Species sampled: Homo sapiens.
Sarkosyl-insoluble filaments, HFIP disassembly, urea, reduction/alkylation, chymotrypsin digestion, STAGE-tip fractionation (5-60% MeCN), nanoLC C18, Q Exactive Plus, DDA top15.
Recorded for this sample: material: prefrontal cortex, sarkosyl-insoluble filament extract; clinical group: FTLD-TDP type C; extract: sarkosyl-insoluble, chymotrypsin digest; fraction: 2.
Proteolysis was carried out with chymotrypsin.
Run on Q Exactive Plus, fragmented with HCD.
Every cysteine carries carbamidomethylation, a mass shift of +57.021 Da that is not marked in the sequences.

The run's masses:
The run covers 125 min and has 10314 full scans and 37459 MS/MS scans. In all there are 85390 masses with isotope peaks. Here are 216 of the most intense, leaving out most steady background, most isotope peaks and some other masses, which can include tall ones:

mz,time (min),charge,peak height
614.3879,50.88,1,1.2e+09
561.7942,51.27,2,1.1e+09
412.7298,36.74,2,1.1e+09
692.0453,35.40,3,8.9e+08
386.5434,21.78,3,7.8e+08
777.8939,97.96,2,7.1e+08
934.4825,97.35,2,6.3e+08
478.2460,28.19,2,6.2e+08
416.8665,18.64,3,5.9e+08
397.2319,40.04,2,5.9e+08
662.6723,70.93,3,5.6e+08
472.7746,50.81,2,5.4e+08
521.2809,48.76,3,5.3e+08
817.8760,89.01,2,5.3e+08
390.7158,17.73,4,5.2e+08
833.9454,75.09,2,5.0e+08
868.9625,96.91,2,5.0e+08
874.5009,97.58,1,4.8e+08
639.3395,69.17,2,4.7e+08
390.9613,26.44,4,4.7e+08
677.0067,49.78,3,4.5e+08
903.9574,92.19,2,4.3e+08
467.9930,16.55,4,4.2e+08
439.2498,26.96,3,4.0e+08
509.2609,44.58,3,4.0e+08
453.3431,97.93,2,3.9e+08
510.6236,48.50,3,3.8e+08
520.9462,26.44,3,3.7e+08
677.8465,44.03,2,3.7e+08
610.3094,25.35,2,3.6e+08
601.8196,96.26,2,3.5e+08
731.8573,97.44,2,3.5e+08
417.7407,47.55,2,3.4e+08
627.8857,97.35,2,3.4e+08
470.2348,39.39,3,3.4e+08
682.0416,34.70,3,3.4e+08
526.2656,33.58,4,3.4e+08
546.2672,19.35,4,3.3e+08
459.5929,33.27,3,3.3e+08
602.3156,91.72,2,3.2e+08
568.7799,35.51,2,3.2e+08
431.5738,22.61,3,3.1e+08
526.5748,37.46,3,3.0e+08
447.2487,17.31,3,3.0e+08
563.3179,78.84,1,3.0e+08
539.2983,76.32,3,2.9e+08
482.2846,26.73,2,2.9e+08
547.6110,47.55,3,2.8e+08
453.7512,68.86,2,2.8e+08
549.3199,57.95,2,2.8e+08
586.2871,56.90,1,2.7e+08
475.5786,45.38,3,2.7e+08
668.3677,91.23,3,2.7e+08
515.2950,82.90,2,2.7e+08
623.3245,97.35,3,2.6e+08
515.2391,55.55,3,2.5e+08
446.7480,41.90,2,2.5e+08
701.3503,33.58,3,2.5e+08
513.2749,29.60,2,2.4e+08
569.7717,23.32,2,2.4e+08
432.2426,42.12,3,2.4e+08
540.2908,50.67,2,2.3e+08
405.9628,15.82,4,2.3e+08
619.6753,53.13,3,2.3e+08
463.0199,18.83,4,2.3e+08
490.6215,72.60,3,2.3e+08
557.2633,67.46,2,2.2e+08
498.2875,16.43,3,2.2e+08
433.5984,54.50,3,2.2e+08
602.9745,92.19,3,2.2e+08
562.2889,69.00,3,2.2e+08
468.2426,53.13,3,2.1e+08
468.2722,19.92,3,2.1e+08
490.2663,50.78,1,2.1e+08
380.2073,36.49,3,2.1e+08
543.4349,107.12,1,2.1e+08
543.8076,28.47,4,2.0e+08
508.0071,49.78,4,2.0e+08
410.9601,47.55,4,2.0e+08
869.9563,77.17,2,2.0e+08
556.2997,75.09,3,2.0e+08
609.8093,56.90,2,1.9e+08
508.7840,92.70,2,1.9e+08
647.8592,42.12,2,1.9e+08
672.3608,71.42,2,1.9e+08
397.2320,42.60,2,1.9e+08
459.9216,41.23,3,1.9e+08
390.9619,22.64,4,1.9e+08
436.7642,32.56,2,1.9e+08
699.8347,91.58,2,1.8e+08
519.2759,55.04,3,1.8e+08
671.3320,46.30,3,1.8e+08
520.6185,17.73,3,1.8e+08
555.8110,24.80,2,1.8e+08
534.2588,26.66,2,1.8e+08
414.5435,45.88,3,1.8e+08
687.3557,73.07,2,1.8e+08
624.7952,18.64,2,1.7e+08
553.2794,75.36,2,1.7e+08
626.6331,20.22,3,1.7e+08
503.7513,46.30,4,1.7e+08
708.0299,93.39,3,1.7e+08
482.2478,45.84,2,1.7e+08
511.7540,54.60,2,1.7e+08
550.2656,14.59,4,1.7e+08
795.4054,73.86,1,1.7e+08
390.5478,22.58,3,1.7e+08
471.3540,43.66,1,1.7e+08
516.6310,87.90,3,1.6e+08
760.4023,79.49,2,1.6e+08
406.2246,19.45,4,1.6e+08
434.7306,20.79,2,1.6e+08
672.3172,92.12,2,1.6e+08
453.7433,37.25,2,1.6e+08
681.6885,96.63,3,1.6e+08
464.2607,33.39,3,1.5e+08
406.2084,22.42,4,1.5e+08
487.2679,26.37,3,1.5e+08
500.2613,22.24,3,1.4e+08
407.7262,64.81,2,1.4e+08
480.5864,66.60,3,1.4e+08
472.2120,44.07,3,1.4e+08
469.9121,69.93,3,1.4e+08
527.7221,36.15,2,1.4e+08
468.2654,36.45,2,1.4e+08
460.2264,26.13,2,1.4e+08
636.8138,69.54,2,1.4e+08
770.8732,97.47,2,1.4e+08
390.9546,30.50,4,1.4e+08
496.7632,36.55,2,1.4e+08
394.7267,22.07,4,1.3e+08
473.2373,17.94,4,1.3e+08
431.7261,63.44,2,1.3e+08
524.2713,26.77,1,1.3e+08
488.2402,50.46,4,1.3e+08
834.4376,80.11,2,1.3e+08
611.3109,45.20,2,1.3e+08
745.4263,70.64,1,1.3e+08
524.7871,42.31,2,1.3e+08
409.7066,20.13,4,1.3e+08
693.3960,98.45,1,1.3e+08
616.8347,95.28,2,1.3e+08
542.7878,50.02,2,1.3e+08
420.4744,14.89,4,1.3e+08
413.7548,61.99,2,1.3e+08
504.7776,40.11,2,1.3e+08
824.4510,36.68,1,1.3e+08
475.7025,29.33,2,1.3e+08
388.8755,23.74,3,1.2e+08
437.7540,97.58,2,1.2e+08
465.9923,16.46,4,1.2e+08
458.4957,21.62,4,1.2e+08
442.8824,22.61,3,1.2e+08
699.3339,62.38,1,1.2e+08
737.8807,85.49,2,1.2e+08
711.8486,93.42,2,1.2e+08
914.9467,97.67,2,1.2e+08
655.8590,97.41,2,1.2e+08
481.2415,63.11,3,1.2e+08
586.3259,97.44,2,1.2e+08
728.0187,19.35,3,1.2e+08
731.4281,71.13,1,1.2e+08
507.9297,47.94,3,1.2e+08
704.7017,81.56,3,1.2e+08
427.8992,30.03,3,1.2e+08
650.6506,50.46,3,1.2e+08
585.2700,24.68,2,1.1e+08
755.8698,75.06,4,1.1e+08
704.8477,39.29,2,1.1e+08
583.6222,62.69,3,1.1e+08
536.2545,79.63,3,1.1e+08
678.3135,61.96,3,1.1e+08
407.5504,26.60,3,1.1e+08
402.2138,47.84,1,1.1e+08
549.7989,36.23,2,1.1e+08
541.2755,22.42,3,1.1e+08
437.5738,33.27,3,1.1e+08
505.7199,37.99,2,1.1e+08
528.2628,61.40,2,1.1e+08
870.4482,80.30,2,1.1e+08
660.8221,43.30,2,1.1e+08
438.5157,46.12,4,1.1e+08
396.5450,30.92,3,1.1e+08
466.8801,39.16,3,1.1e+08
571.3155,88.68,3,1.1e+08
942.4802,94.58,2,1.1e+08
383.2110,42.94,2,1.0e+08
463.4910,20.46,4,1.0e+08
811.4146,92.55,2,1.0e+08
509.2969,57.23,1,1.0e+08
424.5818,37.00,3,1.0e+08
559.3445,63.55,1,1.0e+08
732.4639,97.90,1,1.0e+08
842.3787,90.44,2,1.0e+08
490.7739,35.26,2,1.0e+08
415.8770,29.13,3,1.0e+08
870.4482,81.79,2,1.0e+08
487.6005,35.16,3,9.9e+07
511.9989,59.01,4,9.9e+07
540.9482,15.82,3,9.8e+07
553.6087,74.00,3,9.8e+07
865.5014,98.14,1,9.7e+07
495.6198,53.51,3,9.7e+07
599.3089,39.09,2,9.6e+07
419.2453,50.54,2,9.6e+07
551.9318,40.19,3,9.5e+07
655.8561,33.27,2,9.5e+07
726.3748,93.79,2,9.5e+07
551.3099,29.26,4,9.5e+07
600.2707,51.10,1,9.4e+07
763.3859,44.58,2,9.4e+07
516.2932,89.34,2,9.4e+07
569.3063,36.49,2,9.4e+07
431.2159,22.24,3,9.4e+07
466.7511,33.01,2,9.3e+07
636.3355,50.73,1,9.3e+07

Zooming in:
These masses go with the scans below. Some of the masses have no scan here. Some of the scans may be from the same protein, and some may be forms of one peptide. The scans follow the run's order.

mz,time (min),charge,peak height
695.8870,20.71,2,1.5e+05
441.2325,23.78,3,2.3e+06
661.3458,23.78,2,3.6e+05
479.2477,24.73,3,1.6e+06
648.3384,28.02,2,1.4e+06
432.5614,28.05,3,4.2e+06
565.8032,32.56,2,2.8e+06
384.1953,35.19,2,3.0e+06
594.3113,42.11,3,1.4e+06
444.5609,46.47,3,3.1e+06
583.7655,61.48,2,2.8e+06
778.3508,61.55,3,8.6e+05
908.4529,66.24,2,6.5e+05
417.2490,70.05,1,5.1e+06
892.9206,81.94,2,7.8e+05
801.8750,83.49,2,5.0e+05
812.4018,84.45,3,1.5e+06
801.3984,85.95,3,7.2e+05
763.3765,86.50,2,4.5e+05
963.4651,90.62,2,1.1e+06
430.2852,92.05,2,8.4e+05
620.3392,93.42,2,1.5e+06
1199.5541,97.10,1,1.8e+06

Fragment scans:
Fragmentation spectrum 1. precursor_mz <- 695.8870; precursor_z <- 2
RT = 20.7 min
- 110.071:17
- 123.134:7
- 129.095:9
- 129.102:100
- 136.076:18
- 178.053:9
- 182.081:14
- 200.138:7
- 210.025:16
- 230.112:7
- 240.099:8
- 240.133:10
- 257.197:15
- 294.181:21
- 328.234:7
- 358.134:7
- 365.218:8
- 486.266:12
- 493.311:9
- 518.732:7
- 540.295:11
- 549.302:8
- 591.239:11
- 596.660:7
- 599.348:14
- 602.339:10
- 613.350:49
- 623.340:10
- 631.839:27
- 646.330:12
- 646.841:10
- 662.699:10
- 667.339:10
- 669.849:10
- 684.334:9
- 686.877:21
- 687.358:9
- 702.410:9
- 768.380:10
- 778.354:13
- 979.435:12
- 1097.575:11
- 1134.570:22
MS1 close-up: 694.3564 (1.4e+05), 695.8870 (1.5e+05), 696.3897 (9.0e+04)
Assigned peaks:
- b2, 257.197
- y2, 294.181
- KAK internal, 328.234
- y3, 365.218
- b5, 486.266
- y4, 493.311
- b11-H2O++, 540.295
- b11++, 549.302
- b6, 599.348
- b12++, 613.350
- y12++, 631.839
- prec-H2O++, 686.877
- b11, 1097.575
- y11, 1134.570
Peptide: KKGGDLPSDKAKF
How sure: firm, 99%
Also possible: none

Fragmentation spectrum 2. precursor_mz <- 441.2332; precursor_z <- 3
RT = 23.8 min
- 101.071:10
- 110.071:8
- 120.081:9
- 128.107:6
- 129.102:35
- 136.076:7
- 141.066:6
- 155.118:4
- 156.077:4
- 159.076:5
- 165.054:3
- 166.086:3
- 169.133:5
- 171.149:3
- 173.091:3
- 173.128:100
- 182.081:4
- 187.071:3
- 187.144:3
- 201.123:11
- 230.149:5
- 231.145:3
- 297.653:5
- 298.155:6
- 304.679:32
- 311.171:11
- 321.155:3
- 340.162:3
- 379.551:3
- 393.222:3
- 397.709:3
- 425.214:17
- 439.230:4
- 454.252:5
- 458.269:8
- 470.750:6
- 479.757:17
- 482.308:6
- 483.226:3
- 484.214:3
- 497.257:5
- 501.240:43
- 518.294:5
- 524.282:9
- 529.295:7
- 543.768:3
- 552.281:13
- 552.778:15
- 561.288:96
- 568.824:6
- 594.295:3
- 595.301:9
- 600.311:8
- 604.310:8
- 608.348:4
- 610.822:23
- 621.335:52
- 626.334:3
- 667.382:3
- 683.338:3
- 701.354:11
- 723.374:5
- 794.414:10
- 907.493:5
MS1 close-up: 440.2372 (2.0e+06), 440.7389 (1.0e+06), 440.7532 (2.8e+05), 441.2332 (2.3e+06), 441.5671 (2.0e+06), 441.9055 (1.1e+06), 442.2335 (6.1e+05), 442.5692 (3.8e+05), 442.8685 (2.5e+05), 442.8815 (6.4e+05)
Assigned peaks:
- Q immonium, 101.071
- Y immonium, 136.076
- a2, 173.128
- y1, 182.081
- b2, 201.123
- y5++, 311.171
- y2-NH3, 321.155
- y3, 425.214
- y8++, 497.257
- QRTD internal, 501.240
- y4, 524.282
- y9-H2O++, 552.281
- y9-NH3++, 552.778
- y9++, 561.288
- y5-NH3, 604.310
- y10++, 610.822
- y5, 621.335
- b6, 701.354
Peptide: TVQRTDPVSRY
How sure: firm, 99%
Also possible: none

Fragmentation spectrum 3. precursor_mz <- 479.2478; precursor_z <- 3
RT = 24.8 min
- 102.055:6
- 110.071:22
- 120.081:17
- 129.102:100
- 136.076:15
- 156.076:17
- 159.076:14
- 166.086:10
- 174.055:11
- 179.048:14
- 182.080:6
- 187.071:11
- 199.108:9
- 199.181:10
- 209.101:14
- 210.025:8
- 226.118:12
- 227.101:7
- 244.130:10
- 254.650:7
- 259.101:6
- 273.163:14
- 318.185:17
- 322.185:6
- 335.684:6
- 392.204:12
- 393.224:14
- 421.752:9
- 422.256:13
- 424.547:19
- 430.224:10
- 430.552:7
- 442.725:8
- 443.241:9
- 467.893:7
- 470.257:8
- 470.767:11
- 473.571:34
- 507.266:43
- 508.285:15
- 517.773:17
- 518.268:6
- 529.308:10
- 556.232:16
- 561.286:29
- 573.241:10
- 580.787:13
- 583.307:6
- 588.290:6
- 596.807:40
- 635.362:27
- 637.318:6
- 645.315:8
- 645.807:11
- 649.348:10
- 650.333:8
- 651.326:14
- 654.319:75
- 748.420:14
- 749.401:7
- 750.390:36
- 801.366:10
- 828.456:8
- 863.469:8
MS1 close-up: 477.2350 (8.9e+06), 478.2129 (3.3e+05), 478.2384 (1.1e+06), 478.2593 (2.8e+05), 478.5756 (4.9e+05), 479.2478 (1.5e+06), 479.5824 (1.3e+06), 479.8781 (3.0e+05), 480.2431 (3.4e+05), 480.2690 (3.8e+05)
Assigned peaks:
- F immonium, 120.081
- AS internal, 159.076
- y1, 166.086
- DA internal, 187.071
- b2-H2O, 226.118
- b2-NH3, 227.101
- b2, 244.130
- SGN internal, 259.101
- y5++, 318.185
- y2, 322.185
- y3, 393.224
- prec-NH3+++, 473.571
- y4, 507.266
- y9++, 517.773
- b6-NH3, 556.232
- y10++, 561.286
- y11-NH3++, 588.290
- y11++, 596.807
- y5, 635.362
- y12-H2O++, 645.315
- y12-NH3++, 645.807
- y12++, 654.319
- y6, 750.390
- b8, 801.366
- y7, 863.469
Peptide: KDASGNLDKNARF
How sure: firm, 99%
Also possible: none

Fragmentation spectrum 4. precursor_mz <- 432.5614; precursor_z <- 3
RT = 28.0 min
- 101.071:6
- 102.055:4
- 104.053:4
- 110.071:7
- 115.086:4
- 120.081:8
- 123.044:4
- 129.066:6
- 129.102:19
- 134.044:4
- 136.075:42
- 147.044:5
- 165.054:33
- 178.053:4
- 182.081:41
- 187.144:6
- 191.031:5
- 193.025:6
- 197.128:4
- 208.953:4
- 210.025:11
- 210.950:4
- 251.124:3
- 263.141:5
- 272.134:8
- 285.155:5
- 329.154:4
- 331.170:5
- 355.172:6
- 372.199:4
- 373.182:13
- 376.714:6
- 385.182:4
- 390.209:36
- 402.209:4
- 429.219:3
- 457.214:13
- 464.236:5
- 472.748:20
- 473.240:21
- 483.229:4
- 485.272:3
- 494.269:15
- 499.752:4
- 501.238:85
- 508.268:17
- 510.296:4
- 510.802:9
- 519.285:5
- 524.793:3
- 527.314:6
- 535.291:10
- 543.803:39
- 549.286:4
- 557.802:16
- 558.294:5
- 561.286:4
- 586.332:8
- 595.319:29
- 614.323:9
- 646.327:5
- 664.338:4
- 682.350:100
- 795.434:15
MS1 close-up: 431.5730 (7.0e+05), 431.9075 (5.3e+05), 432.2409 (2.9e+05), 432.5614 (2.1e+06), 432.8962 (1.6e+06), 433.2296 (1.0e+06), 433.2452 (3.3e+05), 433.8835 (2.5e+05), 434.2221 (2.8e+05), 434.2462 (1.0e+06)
Assigned peaks:
- Q immonium, 101.071
- Y immonium, 136.075
- y1, 182.081
- b4++, 251.124
- y2-H2O, 263.141
- b2, 272.134
- SSR internal, 331.170
- b3-H2O, 355.172
- b3, 373.182
- SSRA internal, 402.209
- b8-NH3++, 464.236
- b8++, 472.748
- b4-H2O, 483.229
- b9-NH3++, 499.752
- b4, 501.238
- b9++, 508.268
- b10-NH3++, 549.286
- b10++, 557.802
- y10-H2O++, 561.286
- a5, 586.332
- y5, 595.319
- b5, 614.323
- y6-H2O, 664.338
- y6, 682.350
- y7, 795.434
Peptide: RDTQISSRAVY
How sure: firm, 99%
Also possible: none

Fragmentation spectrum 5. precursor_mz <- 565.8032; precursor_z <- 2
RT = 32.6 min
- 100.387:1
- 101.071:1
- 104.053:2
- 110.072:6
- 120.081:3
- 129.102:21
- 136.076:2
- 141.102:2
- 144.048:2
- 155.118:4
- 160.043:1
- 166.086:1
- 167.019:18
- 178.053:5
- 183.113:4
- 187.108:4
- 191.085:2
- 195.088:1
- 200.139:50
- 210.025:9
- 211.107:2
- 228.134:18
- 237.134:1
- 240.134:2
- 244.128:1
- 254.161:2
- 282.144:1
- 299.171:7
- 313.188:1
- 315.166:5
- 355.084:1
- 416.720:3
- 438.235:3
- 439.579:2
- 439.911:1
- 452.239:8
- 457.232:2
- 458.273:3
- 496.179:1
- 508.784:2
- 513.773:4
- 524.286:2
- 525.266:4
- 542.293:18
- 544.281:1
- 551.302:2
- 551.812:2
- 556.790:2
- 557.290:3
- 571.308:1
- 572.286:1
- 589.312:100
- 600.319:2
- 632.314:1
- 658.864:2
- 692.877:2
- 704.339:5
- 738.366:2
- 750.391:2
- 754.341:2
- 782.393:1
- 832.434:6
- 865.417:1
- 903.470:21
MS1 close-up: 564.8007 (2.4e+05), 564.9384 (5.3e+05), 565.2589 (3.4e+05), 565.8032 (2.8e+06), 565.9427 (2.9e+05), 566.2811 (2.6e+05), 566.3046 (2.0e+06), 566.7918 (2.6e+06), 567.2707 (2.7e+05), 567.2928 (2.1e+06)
Assigned peaks:
- M immonium, 104.053
- VS internal, 187.108
- a2, 200.139
- b2-NH3, 211.107
- b2, 228.134
- KD internal, 244.128
- PR internal, 254.161
- b3-NH3, 282.144
- b3, 299.171
- AKD internal, 315.166
- y7++, 416.720
- y8++, 452.239
- y9++, 508.784
- b5-H2O, 524.286
- b5-NH3, 525.266
- b5, 542.293
- prec-NH3++, 557.290
- y5-NH3, 572.286
- y5, 589.312
- y6, 704.339
- y7, 832.434
- y8, 903.470
Peptide: NIAKDPRVSM
How sure: firm, 99%
Also possible: none

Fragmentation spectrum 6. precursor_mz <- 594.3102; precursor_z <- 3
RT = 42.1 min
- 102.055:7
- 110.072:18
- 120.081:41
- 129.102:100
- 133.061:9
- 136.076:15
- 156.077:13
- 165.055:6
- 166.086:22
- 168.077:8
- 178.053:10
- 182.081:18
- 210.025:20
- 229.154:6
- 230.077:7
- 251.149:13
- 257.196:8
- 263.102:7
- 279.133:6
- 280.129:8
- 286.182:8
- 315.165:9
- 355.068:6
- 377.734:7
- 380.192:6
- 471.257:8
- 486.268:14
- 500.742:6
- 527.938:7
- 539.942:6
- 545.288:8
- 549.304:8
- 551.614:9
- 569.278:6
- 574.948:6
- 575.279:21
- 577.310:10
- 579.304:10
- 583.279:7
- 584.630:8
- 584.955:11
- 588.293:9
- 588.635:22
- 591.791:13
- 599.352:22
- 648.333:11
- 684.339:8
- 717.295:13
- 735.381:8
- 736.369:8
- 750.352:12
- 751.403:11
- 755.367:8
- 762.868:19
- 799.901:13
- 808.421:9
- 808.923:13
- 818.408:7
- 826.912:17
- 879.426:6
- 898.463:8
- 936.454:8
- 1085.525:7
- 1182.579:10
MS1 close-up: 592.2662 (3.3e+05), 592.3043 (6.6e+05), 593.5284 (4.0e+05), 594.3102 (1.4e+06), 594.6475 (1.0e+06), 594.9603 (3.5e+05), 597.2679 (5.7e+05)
Relative to scan 1, the neutral mass is about 390.15 Da heavier. Recurring here: scan 1's b2, b5, b6 and b11++. Shifted by that mass, divided by the ion's charge: that scan's b12++ to 808.421 (b15++ here), y2 to 684.339 (y5 here), y3 to 755.367 (y6 here), y12++ to 826.912 (y15++ here).
Assigned peaks:
- E immonium, 102.055
- F immonium, 120.081
- b2++, 129.102
- y1, 166.086
- GGD internal, 230.077
- b2, 257.196
- y2-NH3, 263.102
- y2, 280.129
- DKA internal, 315.165
- b5, 486.268
- b11++, 549.304
- y15+++, 551.614
- y10-NH3++, 583.279
- prec-NH3+++, 588.635
- y10++, 591.791
- b6, 599.352
- y11++, 648.333
- y5, 684.339
- b14++, 751.403
- y6, 755.367
- y14++, 762.868
- b15-NH3++, 799.901
- b15++, 808.421
- b15++ isotope, 808.923
- y15-NH3++, 818.408
- y15++, 826.912
- b9, 898.463
- y9, 1085.525
- y10, 1182.579
Peptide: KKGGDLPSDKAKFENF
How sure: firm, 99%
Also possible: none

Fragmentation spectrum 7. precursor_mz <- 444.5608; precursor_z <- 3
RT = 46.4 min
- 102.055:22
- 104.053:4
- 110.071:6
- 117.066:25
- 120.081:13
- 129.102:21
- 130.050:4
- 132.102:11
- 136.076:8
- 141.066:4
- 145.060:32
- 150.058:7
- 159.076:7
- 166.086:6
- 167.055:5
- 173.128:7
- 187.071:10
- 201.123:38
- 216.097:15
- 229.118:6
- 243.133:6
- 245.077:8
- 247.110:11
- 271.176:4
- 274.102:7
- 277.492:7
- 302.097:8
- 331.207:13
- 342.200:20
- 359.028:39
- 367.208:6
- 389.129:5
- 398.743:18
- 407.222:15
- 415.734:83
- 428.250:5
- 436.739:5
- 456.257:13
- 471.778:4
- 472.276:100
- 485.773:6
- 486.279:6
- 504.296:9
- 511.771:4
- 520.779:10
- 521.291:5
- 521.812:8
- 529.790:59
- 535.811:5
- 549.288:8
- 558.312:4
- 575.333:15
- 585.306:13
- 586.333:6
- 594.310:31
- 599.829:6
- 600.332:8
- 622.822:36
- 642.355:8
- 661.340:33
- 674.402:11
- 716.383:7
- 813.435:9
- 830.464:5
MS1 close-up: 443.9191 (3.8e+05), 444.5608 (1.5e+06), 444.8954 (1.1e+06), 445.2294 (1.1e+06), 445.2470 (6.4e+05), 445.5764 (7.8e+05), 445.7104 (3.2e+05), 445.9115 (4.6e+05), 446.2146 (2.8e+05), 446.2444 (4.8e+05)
Assigned peaks:
- E immonium, 102.055
- a2, 117.066
- F immonium, 120.081
- SA-H2O internal, 141.066
- b2, 145.060
- SA internal, 159.076
- y1, 166.086
- GE internal, 187.071
- DL-CO internal, 201.123
- DL internal, 229.118
- ED internal, 245.077
- b3, 274.102
- GED internal, 302.097
- y6++, 367.208
- b4, 389.129
- y7-NH3++, 407.222
- y7++, 415.734
- y8++, 472.276
- y9-H2O++, 520.779
- y9++, 529.790
- y4-NH3, 558.312
- y10-H2O++, 585.306
- y10++, 594.310
- y11++, 622.822
- y6-NH3, 716.383
- y7-NH3, 813.435
- y7, 830.464
Peptide: SGEDLPSAPRRF
How sure: firm, 99%
Also possible: none

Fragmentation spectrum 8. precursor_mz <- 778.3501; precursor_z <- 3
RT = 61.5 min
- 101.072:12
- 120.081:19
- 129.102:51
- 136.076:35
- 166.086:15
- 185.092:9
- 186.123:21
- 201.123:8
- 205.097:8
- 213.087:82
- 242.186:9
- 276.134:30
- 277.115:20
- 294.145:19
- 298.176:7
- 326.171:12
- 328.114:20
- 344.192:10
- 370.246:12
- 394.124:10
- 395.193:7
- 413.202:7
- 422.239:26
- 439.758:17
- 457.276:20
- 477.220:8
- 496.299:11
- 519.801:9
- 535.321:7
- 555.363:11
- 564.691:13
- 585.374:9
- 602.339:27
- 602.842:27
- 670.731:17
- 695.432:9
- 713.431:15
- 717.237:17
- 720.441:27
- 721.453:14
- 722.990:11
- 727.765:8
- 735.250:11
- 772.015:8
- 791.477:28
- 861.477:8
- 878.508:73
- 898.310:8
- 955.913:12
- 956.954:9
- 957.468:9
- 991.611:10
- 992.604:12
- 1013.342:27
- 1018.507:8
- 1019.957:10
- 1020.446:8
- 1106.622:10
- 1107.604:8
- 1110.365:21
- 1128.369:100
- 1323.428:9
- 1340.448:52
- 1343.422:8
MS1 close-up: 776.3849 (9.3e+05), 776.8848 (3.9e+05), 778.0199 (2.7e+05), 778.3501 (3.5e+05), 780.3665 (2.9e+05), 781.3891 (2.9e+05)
Assigned peaks:
- Q immonium, 101.072
- F immonium, 120.081
- Y immonium, 136.076
- y1, 166.086
- DP-CO internal, 185.092
- GK internal, 186.123
- IS internal, 201.123
- DP internal, 213.087
- KI internal, 242.186
- y2-H2O, 276.134
- y2-NH3, 277.115
- y2, 294.145
- PDI internal, 326.171
- DDP internal, 328.114
- SAGK internal, 344.192
- IKQ internal, 370.246
- YDD internal, 394.124
- PDIS internal, 413.202
- y3, 422.239
- y8++, 439.758
- y9++, 496.299
- y4, 535.321
- b8++, 564.691
- y11++, 602.339
- y11++ isotope, 602.842
- b10++, 670.731
- b5-H2O, 717.237
- y6, 720.441
- b5, 735.250
- prec-NH3+++, 772.015
- y7, 791.477
- y8-NH3, 861.477
- y8, 878.508
- b6, 898.310
- b7, 1013.342
- y10, 1106.622
- b8-H2O, 1110.365
- b8, 1128.369
- b10-NH3, 1323.428
- b10, 1340.448
Peptide: ECRECYDDPDISAGKIKQF selected as M+2
How sure: firm, 99%
Also possible: none

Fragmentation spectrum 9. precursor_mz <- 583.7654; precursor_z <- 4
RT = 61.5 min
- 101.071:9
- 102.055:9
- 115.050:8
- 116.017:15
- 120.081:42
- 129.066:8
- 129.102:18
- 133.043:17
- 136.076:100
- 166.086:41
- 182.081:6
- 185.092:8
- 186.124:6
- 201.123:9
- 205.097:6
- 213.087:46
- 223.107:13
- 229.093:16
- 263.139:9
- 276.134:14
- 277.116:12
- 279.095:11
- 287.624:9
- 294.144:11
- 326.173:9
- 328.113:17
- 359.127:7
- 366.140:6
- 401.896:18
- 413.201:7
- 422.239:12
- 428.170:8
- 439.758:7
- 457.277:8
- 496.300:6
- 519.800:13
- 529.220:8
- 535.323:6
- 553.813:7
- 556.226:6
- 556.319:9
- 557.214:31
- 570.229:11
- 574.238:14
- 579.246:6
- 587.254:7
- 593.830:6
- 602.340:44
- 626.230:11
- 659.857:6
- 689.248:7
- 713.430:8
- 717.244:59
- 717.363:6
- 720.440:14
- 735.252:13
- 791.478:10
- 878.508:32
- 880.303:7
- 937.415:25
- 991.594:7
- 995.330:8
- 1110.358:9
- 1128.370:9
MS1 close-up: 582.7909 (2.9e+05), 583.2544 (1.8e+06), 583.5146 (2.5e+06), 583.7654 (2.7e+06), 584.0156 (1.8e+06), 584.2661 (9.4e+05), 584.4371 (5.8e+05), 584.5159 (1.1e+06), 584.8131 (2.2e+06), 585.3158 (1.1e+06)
Assigned peaks:
- Q immonium, 101.071
- a1, 102.055
- F immonium, 120.081
- AG internal, 129.066
- C(cam) immonium, 133.043
- Y immonium, 136.076
- y1, 166.086
- DP-CO internal, 185.092
- GK internal, 186.124
- IS internal, 201.123
- DP internal, 213.087
- y2-H2O, 276.134
- y2-NH3, 277.116
- YD internal, 279.095
- y2, 294.144
- PDI internal, 326.173
- DDP internal, 328.113
- b5-H2O++, 359.127
- y11+++, 401.896
- PDIS internal, 413.201
- y3, 422.239
- b3-H2O, 428.170
- y8++, 439.758
- y9++, 496.300
- y4, 535.323
- y10++, 553.813
- b4-H2O, 557.214
- y11-NH3++, 593.830
- y11++, 602.340
- y12++, 659.857
- b5-H2O, 717.244
- y13++, 717.363
- y6, 720.440
- b5, 735.252
- y7, 791.478
- y8, 878.508
- b6-H2O, 880.303
- y9, 991.594
- b7-H2O, 995.330
- b8-H2O, 1110.358
- b8, 1128.370
Peptide: ECRECYDDPDISAGKIKQF selected as M+1
How sure: firm, 99%
Also possible: none

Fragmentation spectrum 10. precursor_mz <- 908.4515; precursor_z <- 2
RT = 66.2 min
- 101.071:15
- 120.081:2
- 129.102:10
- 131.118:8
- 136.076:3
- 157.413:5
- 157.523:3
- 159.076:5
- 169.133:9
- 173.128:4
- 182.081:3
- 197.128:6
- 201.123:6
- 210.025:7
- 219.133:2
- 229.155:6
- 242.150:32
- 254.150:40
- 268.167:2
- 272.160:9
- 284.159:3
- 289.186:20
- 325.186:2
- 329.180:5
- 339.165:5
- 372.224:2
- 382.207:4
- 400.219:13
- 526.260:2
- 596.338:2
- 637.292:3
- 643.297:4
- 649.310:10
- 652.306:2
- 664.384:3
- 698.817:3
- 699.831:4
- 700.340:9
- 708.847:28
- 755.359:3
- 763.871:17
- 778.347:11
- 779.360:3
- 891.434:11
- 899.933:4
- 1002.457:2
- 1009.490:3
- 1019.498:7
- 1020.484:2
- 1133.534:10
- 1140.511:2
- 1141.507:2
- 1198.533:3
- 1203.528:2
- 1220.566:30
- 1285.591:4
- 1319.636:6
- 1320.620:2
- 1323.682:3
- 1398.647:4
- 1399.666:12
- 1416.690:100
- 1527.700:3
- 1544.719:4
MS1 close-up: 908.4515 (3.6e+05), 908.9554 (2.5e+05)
Assigned peaks:
- Q immonium, 101.071
- b2, 159.076
- PV-CO internal, 169.133
- PV internal, 197.128
- y2-H2O, 201.123
- y2, 219.133
- LQ internal, 242.150
- b3-H2O, 254.150
- b3, 272.160
- PVS internal, 284.159
- QPV internal, 325.186
- SLQ internal, 329.180
- a4, 372.224
- b4-H2O, 382.207
- b4, 400.219
- PVSNQ internal, 526.260
- b6, 596.338
- y5, 649.310
- y12-NH3++, 700.340
- y12++, 708.847
- y13-H2O++, 763.871
- y6, 778.347
- y7, 891.434
- prec-NH3++, 899.933
- y8-NH3, 1002.457
- y8, 1019.498
- y9, 1133.534
- y10-NH3, 1203.528
- y10, 1220.566
- y11, 1319.636
- y12-NH3, 1399.666
- y12, 1416.690
Peptide: ASLQPVSNQIERCNSL
How sure: firm, 99%
Also possible: none

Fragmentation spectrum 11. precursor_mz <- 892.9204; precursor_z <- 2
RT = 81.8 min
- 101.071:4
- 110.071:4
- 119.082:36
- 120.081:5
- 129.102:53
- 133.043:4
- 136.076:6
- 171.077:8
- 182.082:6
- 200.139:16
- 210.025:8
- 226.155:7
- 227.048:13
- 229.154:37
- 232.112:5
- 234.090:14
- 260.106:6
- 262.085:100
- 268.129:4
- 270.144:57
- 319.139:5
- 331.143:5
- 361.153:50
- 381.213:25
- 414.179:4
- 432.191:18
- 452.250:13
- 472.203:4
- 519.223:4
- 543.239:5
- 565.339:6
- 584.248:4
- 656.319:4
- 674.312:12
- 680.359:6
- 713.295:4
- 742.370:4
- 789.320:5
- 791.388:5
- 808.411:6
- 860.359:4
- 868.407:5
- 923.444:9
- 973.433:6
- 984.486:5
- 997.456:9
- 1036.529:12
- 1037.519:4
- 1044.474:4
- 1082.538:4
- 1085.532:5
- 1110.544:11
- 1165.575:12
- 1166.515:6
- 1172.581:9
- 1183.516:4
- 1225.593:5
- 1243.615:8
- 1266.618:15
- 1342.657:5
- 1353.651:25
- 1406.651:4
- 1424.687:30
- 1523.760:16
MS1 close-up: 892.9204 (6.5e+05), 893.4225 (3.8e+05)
Assigned peaks:
- Q immonium, 101.071
- C(cam) immonium, 133.043
- Y immonium, 136.076
- y1, 182.082
- AK internal, 200.139
- CV-CO internal, 232.112
- a2, 234.090
- CV internal, 260.106
- b2, 262.085
- CVA internal, 331.143
- b3, 361.153
- y3, 381.213
- b4-H2O, 414.179
- b4, 432.191
- y4, 452.250
- LDQD internal, 472.203
- b5, 519.223
- y5, 565.339
- y6, 680.359
- y7-NH3, 791.388
- y8, 923.444
- y9, 1036.529
- y10, 1165.575
- y11, 1266.618
- y12, 1353.651
- y13, 1424.687
- y14, 1523.760
Peptide: TCVASTELDQDLAKAY
How sure: firm, 99%
Also possible: none

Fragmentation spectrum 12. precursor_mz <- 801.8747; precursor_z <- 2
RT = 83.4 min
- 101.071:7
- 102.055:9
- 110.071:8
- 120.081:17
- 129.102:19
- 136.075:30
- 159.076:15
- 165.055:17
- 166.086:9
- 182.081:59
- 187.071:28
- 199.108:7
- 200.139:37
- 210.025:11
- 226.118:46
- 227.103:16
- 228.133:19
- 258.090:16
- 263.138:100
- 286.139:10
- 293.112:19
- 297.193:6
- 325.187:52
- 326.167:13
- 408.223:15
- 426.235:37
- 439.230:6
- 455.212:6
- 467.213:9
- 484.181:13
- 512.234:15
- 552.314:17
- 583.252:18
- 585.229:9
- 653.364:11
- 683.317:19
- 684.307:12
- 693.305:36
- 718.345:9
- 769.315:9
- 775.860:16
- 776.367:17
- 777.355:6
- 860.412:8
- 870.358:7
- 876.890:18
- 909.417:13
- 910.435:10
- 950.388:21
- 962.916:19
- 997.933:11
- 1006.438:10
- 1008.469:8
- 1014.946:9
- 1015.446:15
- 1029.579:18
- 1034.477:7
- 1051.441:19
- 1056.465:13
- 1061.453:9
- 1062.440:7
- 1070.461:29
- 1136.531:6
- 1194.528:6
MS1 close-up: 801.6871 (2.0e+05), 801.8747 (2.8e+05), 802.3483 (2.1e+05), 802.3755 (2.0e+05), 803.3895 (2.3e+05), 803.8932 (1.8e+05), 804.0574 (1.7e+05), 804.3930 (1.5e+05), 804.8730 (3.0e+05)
Assigned peaks:
- Q immonium, 101.071
- E immonium, 102.055
- Y immonium, 136.075
- y1, 182.081
- a2, 200.139
- b2, 228.133
- EVG internal, 286.139
- y2-H2O, 293.112
- a3, 297.193
- b3, 325.187
- PQVT internal, 426.235
- y4, 467.213
- PEVGE internal, 512.234
- b5, 552.314
- PCPEV internal, 583.252
- b6, 653.364
- PQVTPC internal, 683.317
- y6, 693.305
- b8, 910.435
- y8, 950.388
- y9, 1051.441
- b10, 1136.531
Peptide: NIPQVTPCPEVGEY
How sure: firm, 99%
Also possible: none

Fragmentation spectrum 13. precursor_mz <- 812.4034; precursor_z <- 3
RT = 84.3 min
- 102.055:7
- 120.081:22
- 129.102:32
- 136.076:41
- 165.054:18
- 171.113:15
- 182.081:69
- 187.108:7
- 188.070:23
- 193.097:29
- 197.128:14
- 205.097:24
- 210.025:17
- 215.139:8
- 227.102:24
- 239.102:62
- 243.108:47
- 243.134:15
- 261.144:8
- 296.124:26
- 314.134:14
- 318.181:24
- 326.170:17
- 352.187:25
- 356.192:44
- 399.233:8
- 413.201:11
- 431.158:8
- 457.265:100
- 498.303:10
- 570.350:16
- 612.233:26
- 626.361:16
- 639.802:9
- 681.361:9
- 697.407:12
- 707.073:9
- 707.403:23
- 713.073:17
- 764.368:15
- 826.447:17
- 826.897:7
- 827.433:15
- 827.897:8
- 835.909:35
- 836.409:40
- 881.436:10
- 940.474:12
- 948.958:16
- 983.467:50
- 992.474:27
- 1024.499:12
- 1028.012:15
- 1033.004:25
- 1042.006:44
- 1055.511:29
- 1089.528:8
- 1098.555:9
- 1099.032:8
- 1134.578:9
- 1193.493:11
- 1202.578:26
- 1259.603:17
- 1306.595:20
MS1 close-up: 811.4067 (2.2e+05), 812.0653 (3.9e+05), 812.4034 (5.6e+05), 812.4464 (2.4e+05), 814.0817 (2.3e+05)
Assigned peaks:
- a1, 102.055
- F immonium, 120.081
- Y immonium, 136.076
- IG internal, 171.113
- y1, 182.081
- SV internal, 187.108
- FG internal, 205.097
- a2, 215.139
- PE internal, 227.102
- y2, 239.102
- b2, 243.134
- PES-H2O internal, 296.124
- PES internal, 314.134
- y3, 352.187
- b3, 399.233
- PESV internal, 413.201
- b4, 498.303
- b5, 626.361
- b6, 697.407
- b7, 826.447
- b15-H2O++, 826.897
- b15++, 835.909
- b15++ isotope, 836.409
- b8, 940.474
- b17++, 948.958
- b18-H2O++, 983.467
- b18++, 992.474
- b19-H2O++, 1033.004
- b19++, 1042.006
- b9, 1055.511
- b20++, 1098.555
- b10, 1202.578
- b11, 1259.603
Peptide: EIRVQAENDFGKGPEPESVIGY selected as M+1
How sure: firm, 99%
Also possible: none

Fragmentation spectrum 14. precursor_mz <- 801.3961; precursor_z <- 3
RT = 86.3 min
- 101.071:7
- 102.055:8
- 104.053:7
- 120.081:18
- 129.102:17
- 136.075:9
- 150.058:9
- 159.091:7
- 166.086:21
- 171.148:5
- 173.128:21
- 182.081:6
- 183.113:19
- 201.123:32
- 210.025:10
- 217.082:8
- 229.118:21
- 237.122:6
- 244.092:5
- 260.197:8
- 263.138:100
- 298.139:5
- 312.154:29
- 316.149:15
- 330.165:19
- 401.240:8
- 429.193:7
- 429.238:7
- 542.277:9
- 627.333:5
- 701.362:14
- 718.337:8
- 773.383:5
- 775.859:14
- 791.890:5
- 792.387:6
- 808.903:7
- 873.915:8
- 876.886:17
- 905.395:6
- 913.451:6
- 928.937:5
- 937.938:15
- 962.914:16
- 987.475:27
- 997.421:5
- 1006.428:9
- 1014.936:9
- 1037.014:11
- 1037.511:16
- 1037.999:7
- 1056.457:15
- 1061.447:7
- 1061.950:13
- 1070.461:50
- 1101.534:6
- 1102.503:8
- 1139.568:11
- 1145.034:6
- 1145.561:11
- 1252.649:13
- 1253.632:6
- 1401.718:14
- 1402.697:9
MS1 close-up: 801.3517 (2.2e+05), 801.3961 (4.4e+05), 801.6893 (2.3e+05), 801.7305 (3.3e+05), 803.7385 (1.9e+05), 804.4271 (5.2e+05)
Assigned peaks:
- E immonium, 102.055
- M immonium, 104.053
- y1, 150.058
- a2, 173.128
- b2-H2O, 183.113
- b2, 201.123
- SE internal, 217.082
- EV internal, 229.118
- EN internal, 244.092
- y2, 263.138
- SEV-H2O internal, 298.139
- b3-H2O, 312.154
- SEV internal, 316.149
- b3, 330.165
- a4, 401.240
- b4, 429.238
- y12++, 701.362
- b14++, 792.387
- y14++, 808.903
- y16-H2O++, 928.937
- y16++, 937.938
- y17++, 987.475
- y18++, 1037.014
- y18++ isotope, 1037.511
- y19++, 1101.534
- y20++, 1145.034
- y12, 1401.718
Peptide: LSEVVEENTPPKMEKEGLEIM
How sure: firm, 99%
Also possible: none

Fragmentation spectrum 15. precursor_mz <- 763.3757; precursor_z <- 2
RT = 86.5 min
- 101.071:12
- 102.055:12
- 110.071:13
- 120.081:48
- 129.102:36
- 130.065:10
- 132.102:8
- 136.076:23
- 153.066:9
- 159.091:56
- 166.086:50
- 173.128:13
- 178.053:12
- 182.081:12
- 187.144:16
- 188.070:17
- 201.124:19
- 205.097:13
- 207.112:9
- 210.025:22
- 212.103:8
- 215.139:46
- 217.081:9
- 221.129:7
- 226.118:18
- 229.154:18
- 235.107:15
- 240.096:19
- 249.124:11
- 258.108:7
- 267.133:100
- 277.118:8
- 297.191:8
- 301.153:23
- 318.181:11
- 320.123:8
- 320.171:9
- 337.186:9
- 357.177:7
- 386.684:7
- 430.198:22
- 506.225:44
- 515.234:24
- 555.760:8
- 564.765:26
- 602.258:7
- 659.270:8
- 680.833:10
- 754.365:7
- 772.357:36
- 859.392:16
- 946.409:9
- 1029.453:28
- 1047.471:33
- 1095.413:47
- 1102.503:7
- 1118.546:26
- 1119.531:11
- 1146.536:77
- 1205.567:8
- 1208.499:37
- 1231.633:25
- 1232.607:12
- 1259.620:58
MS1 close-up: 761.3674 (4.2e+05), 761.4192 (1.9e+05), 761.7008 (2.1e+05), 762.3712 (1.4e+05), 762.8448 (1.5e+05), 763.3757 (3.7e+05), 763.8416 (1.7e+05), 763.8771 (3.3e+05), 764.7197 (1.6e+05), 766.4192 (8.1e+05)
Assigned peaks:
- E immonium, 102.055
- F immonium, 120.081
- y1, 166.086
- IS-CO internal, 173.128
- IT-CO internal, 187.144
- IS internal, 201.124
- IT internal, 215.139
- y2-H2O, 249.124
- y2, 267.133
- b7++, 386.684
- b8++, 430.198
- b10-H2O++, 515.234
- b11-H2O++, 564.765
- b5, 602.258
- b6, 659.270
- b13++, 680.833
- prec-H2O++, 754.365
- b7, 772.357
- b8, 859.392
- b9, 946.409
- b10-H2O, 1029.453
- b10, 1047.471
- a11, 1118.546
- b11, 1146.536
- a12, 1231.633
- b12, 1259.620
Peptide: SRDNEGISSTVITF
How sure: firm, 99%
Also possible: none

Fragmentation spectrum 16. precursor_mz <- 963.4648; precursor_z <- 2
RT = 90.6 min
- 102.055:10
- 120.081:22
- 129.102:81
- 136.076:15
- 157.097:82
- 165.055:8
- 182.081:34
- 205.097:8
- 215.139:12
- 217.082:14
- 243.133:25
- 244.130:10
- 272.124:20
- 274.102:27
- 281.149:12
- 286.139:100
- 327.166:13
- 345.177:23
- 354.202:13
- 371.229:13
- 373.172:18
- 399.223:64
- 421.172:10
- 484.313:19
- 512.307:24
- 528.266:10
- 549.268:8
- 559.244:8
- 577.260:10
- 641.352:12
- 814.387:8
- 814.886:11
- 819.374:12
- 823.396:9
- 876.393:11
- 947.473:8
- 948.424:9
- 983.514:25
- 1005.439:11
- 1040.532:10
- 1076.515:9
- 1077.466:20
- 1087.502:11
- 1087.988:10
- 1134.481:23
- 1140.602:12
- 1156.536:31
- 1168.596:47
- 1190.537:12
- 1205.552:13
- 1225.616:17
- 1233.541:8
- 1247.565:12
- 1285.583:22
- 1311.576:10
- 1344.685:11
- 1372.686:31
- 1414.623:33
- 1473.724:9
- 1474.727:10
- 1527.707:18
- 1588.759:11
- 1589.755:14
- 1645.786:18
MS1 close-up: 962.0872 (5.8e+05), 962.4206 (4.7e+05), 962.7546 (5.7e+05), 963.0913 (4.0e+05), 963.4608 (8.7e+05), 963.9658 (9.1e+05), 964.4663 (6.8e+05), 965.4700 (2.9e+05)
Assigned peaks:
- E immonium, 102.055
- F immonium, 120.081
- a2, 129.102
- Y immonium, 136.076
- b2, 157.097
- y1, 182.081
- GF internal, 205.097
- EL-CO internal, 215.139
- TD internal, 217.082
- EL internal, 243.133
- DGV internal, 272.124
- TDG internal, 274.102
- y2, 281.149
- b3, 286.139
- a4, 371.229
- TDGV internal, 373.172
- b4, 399.223
- GFTD internal, 421.172
- a5, 484.313
- b5, 512.307
- b6, 641.352
- b16-H2O++, 814.387
- b16-NH3++, 814.886
- b16++, 823.396
- b9, 983.514
- b10, 1040.532
- a11, 1140.602
- y11, 1156.536
- b11, 1168.596
- b12, 1225.616
- y12, 1285.583
- a13, 1344.685
- b13, 1372.686
- y13, 1414.623
- b14, 1473.724
- b14 isotope, 1474.727
- y14, 1527.707
- b15, 1588.759
- b15 isotope, 1589.755
- b16, 1645.786
Peptide: GVELLEEGRGQGFTDGVY
How sure: firm, 99%
Also possible: none

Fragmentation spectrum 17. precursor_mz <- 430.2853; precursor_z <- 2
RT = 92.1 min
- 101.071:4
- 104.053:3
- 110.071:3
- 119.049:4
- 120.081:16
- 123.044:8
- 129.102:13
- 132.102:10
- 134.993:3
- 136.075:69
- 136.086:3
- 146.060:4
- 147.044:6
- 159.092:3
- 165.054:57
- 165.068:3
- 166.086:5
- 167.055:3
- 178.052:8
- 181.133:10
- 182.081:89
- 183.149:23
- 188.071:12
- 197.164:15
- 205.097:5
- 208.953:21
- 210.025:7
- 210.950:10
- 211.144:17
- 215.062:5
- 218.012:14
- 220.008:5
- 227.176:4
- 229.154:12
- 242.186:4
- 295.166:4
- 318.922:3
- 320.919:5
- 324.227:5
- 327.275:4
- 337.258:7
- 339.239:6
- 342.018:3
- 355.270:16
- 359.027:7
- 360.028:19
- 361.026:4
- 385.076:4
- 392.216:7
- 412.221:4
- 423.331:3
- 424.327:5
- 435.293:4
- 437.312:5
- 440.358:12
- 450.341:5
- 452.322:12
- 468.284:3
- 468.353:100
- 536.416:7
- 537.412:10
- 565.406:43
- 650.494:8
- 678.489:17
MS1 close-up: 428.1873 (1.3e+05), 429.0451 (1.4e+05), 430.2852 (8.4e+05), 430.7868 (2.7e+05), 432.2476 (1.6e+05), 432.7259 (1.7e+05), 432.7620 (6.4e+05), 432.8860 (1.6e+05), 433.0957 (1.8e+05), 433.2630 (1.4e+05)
Assigned peaks:
- Y immonium, 136.075
- y1, 182.081
- IP-CO internal, 183.149
- IP internal, 211.144
- LI internal, 227.176
- b2, 242.186
- y2, 295.166
- IIP internal, 324.227
- a3, 327.275
- b3-H2O, 337.258
- b3, 355.270
- y3, 392.216
- LIIP internal, 437.312
- a4, 440.358
- b4-H2O, 450.341
- b4, 468.353
- a5, 537.412
- b5, 565.406
- a6, 650.494
- b6, 678.489
Peptide: KLIIPIY
How sure: good, 95%
Also possible: none

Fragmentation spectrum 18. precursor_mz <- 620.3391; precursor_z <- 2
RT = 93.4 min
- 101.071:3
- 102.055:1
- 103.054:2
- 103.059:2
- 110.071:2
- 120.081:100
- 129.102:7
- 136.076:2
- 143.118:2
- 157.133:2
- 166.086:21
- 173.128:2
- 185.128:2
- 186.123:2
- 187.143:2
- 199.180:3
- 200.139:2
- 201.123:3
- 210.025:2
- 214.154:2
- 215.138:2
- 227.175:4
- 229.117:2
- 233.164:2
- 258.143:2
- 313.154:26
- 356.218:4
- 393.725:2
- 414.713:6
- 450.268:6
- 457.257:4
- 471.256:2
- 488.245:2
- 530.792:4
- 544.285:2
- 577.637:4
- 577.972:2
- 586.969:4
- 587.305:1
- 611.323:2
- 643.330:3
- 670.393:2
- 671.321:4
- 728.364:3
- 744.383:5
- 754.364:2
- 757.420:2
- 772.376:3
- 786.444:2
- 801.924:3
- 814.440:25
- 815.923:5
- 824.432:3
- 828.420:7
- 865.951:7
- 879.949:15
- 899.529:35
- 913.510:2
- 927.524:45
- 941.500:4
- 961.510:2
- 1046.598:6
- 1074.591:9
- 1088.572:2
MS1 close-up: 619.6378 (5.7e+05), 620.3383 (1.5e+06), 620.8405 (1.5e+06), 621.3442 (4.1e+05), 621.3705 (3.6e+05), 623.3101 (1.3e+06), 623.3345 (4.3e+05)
Assigned peaks:
- E immonium, 102.055
- F immonium, 120.081
- a2, 157.133
- y1, 166.086
- TV-CO internal, 173.128
- b2, 185.128
- TV internal, 201.123
- SGI internal, 258.143
- y2, 313.154
- b6, 670.393
- b7, 757.420
- a8, 786.444
- b8, 814.440
- a9, 899.529
- b9, 927.524
- a10, 1046.598
- b10, 1074.591
Peptide: LAERTVSGIFF
How sure: firm, 99%
Also possible: none

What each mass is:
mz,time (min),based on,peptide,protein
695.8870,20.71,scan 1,KKGGDLPSDKAKF,NFASC
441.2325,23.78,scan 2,TVQRTDPVSRY,NFASC
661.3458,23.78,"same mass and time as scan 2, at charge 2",TVQRTDPVSRY,NFASC
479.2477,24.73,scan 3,KDASGNLDKNARF,DOCK9
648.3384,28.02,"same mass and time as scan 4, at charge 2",RDTQISSRAVY,NFASC
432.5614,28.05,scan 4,RDTQISSRAVY,NFASC
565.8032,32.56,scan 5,NIAKDPRVSM,NFASC
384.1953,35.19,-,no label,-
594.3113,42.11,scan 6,KKGGDLPSDKAKFENF,NFASC
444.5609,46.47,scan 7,SGEDLPSAPRRF,a variant or close relative of NFASC
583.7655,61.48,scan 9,ECRECYDDPDISAGKIKQF selected as M+1,CYLD
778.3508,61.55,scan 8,ECRECYDDPDISAGKIKQF selected as M+2,CYLD
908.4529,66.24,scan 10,ASLQPVSNQIERCNSL,CYLD
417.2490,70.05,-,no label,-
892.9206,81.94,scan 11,TCVASTELDQDLAKAY,NFASC
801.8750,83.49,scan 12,NIPQVTPCPEVGEY,CYLD
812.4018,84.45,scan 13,EIRVQAENDFGKGPEPESVIGY selected as M+1,NFASC
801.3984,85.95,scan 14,LSEVVEENTPPKMEKEGLEIM,CYLD
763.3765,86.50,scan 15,SRDNEGISSTVITF,NFASC
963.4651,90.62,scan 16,GVELLEEGRGQGFTDGVY,CYLD
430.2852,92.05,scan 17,KLIIPIY,DOCK9
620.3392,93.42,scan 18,LAERTVSGIFF,CYLD
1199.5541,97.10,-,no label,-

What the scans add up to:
- Scans 1, 2, 4, 5, 6, 7, 11, 13 and 15: 9 peptides of Neurofascin (NFASC, O94856) or of its close relatives.
- Scans 3 and 17: 2 peptides of Dedicator of cytokinesis protein 9 (DOCK9, Q9BZ29). These scans cover residues 534-546 and 1739-1745 of its 2069 residues.
- Scans 8, 9, 10, 12, 14, 16 and 18: 6 peptides of Ubiquitin carboxyl-terminal hydrolase CYLD (CYLD, Q9NQC7). These scans cover residues 153-181, 546-561, 567-587, 798-816 and 902-915 of its 956 residues.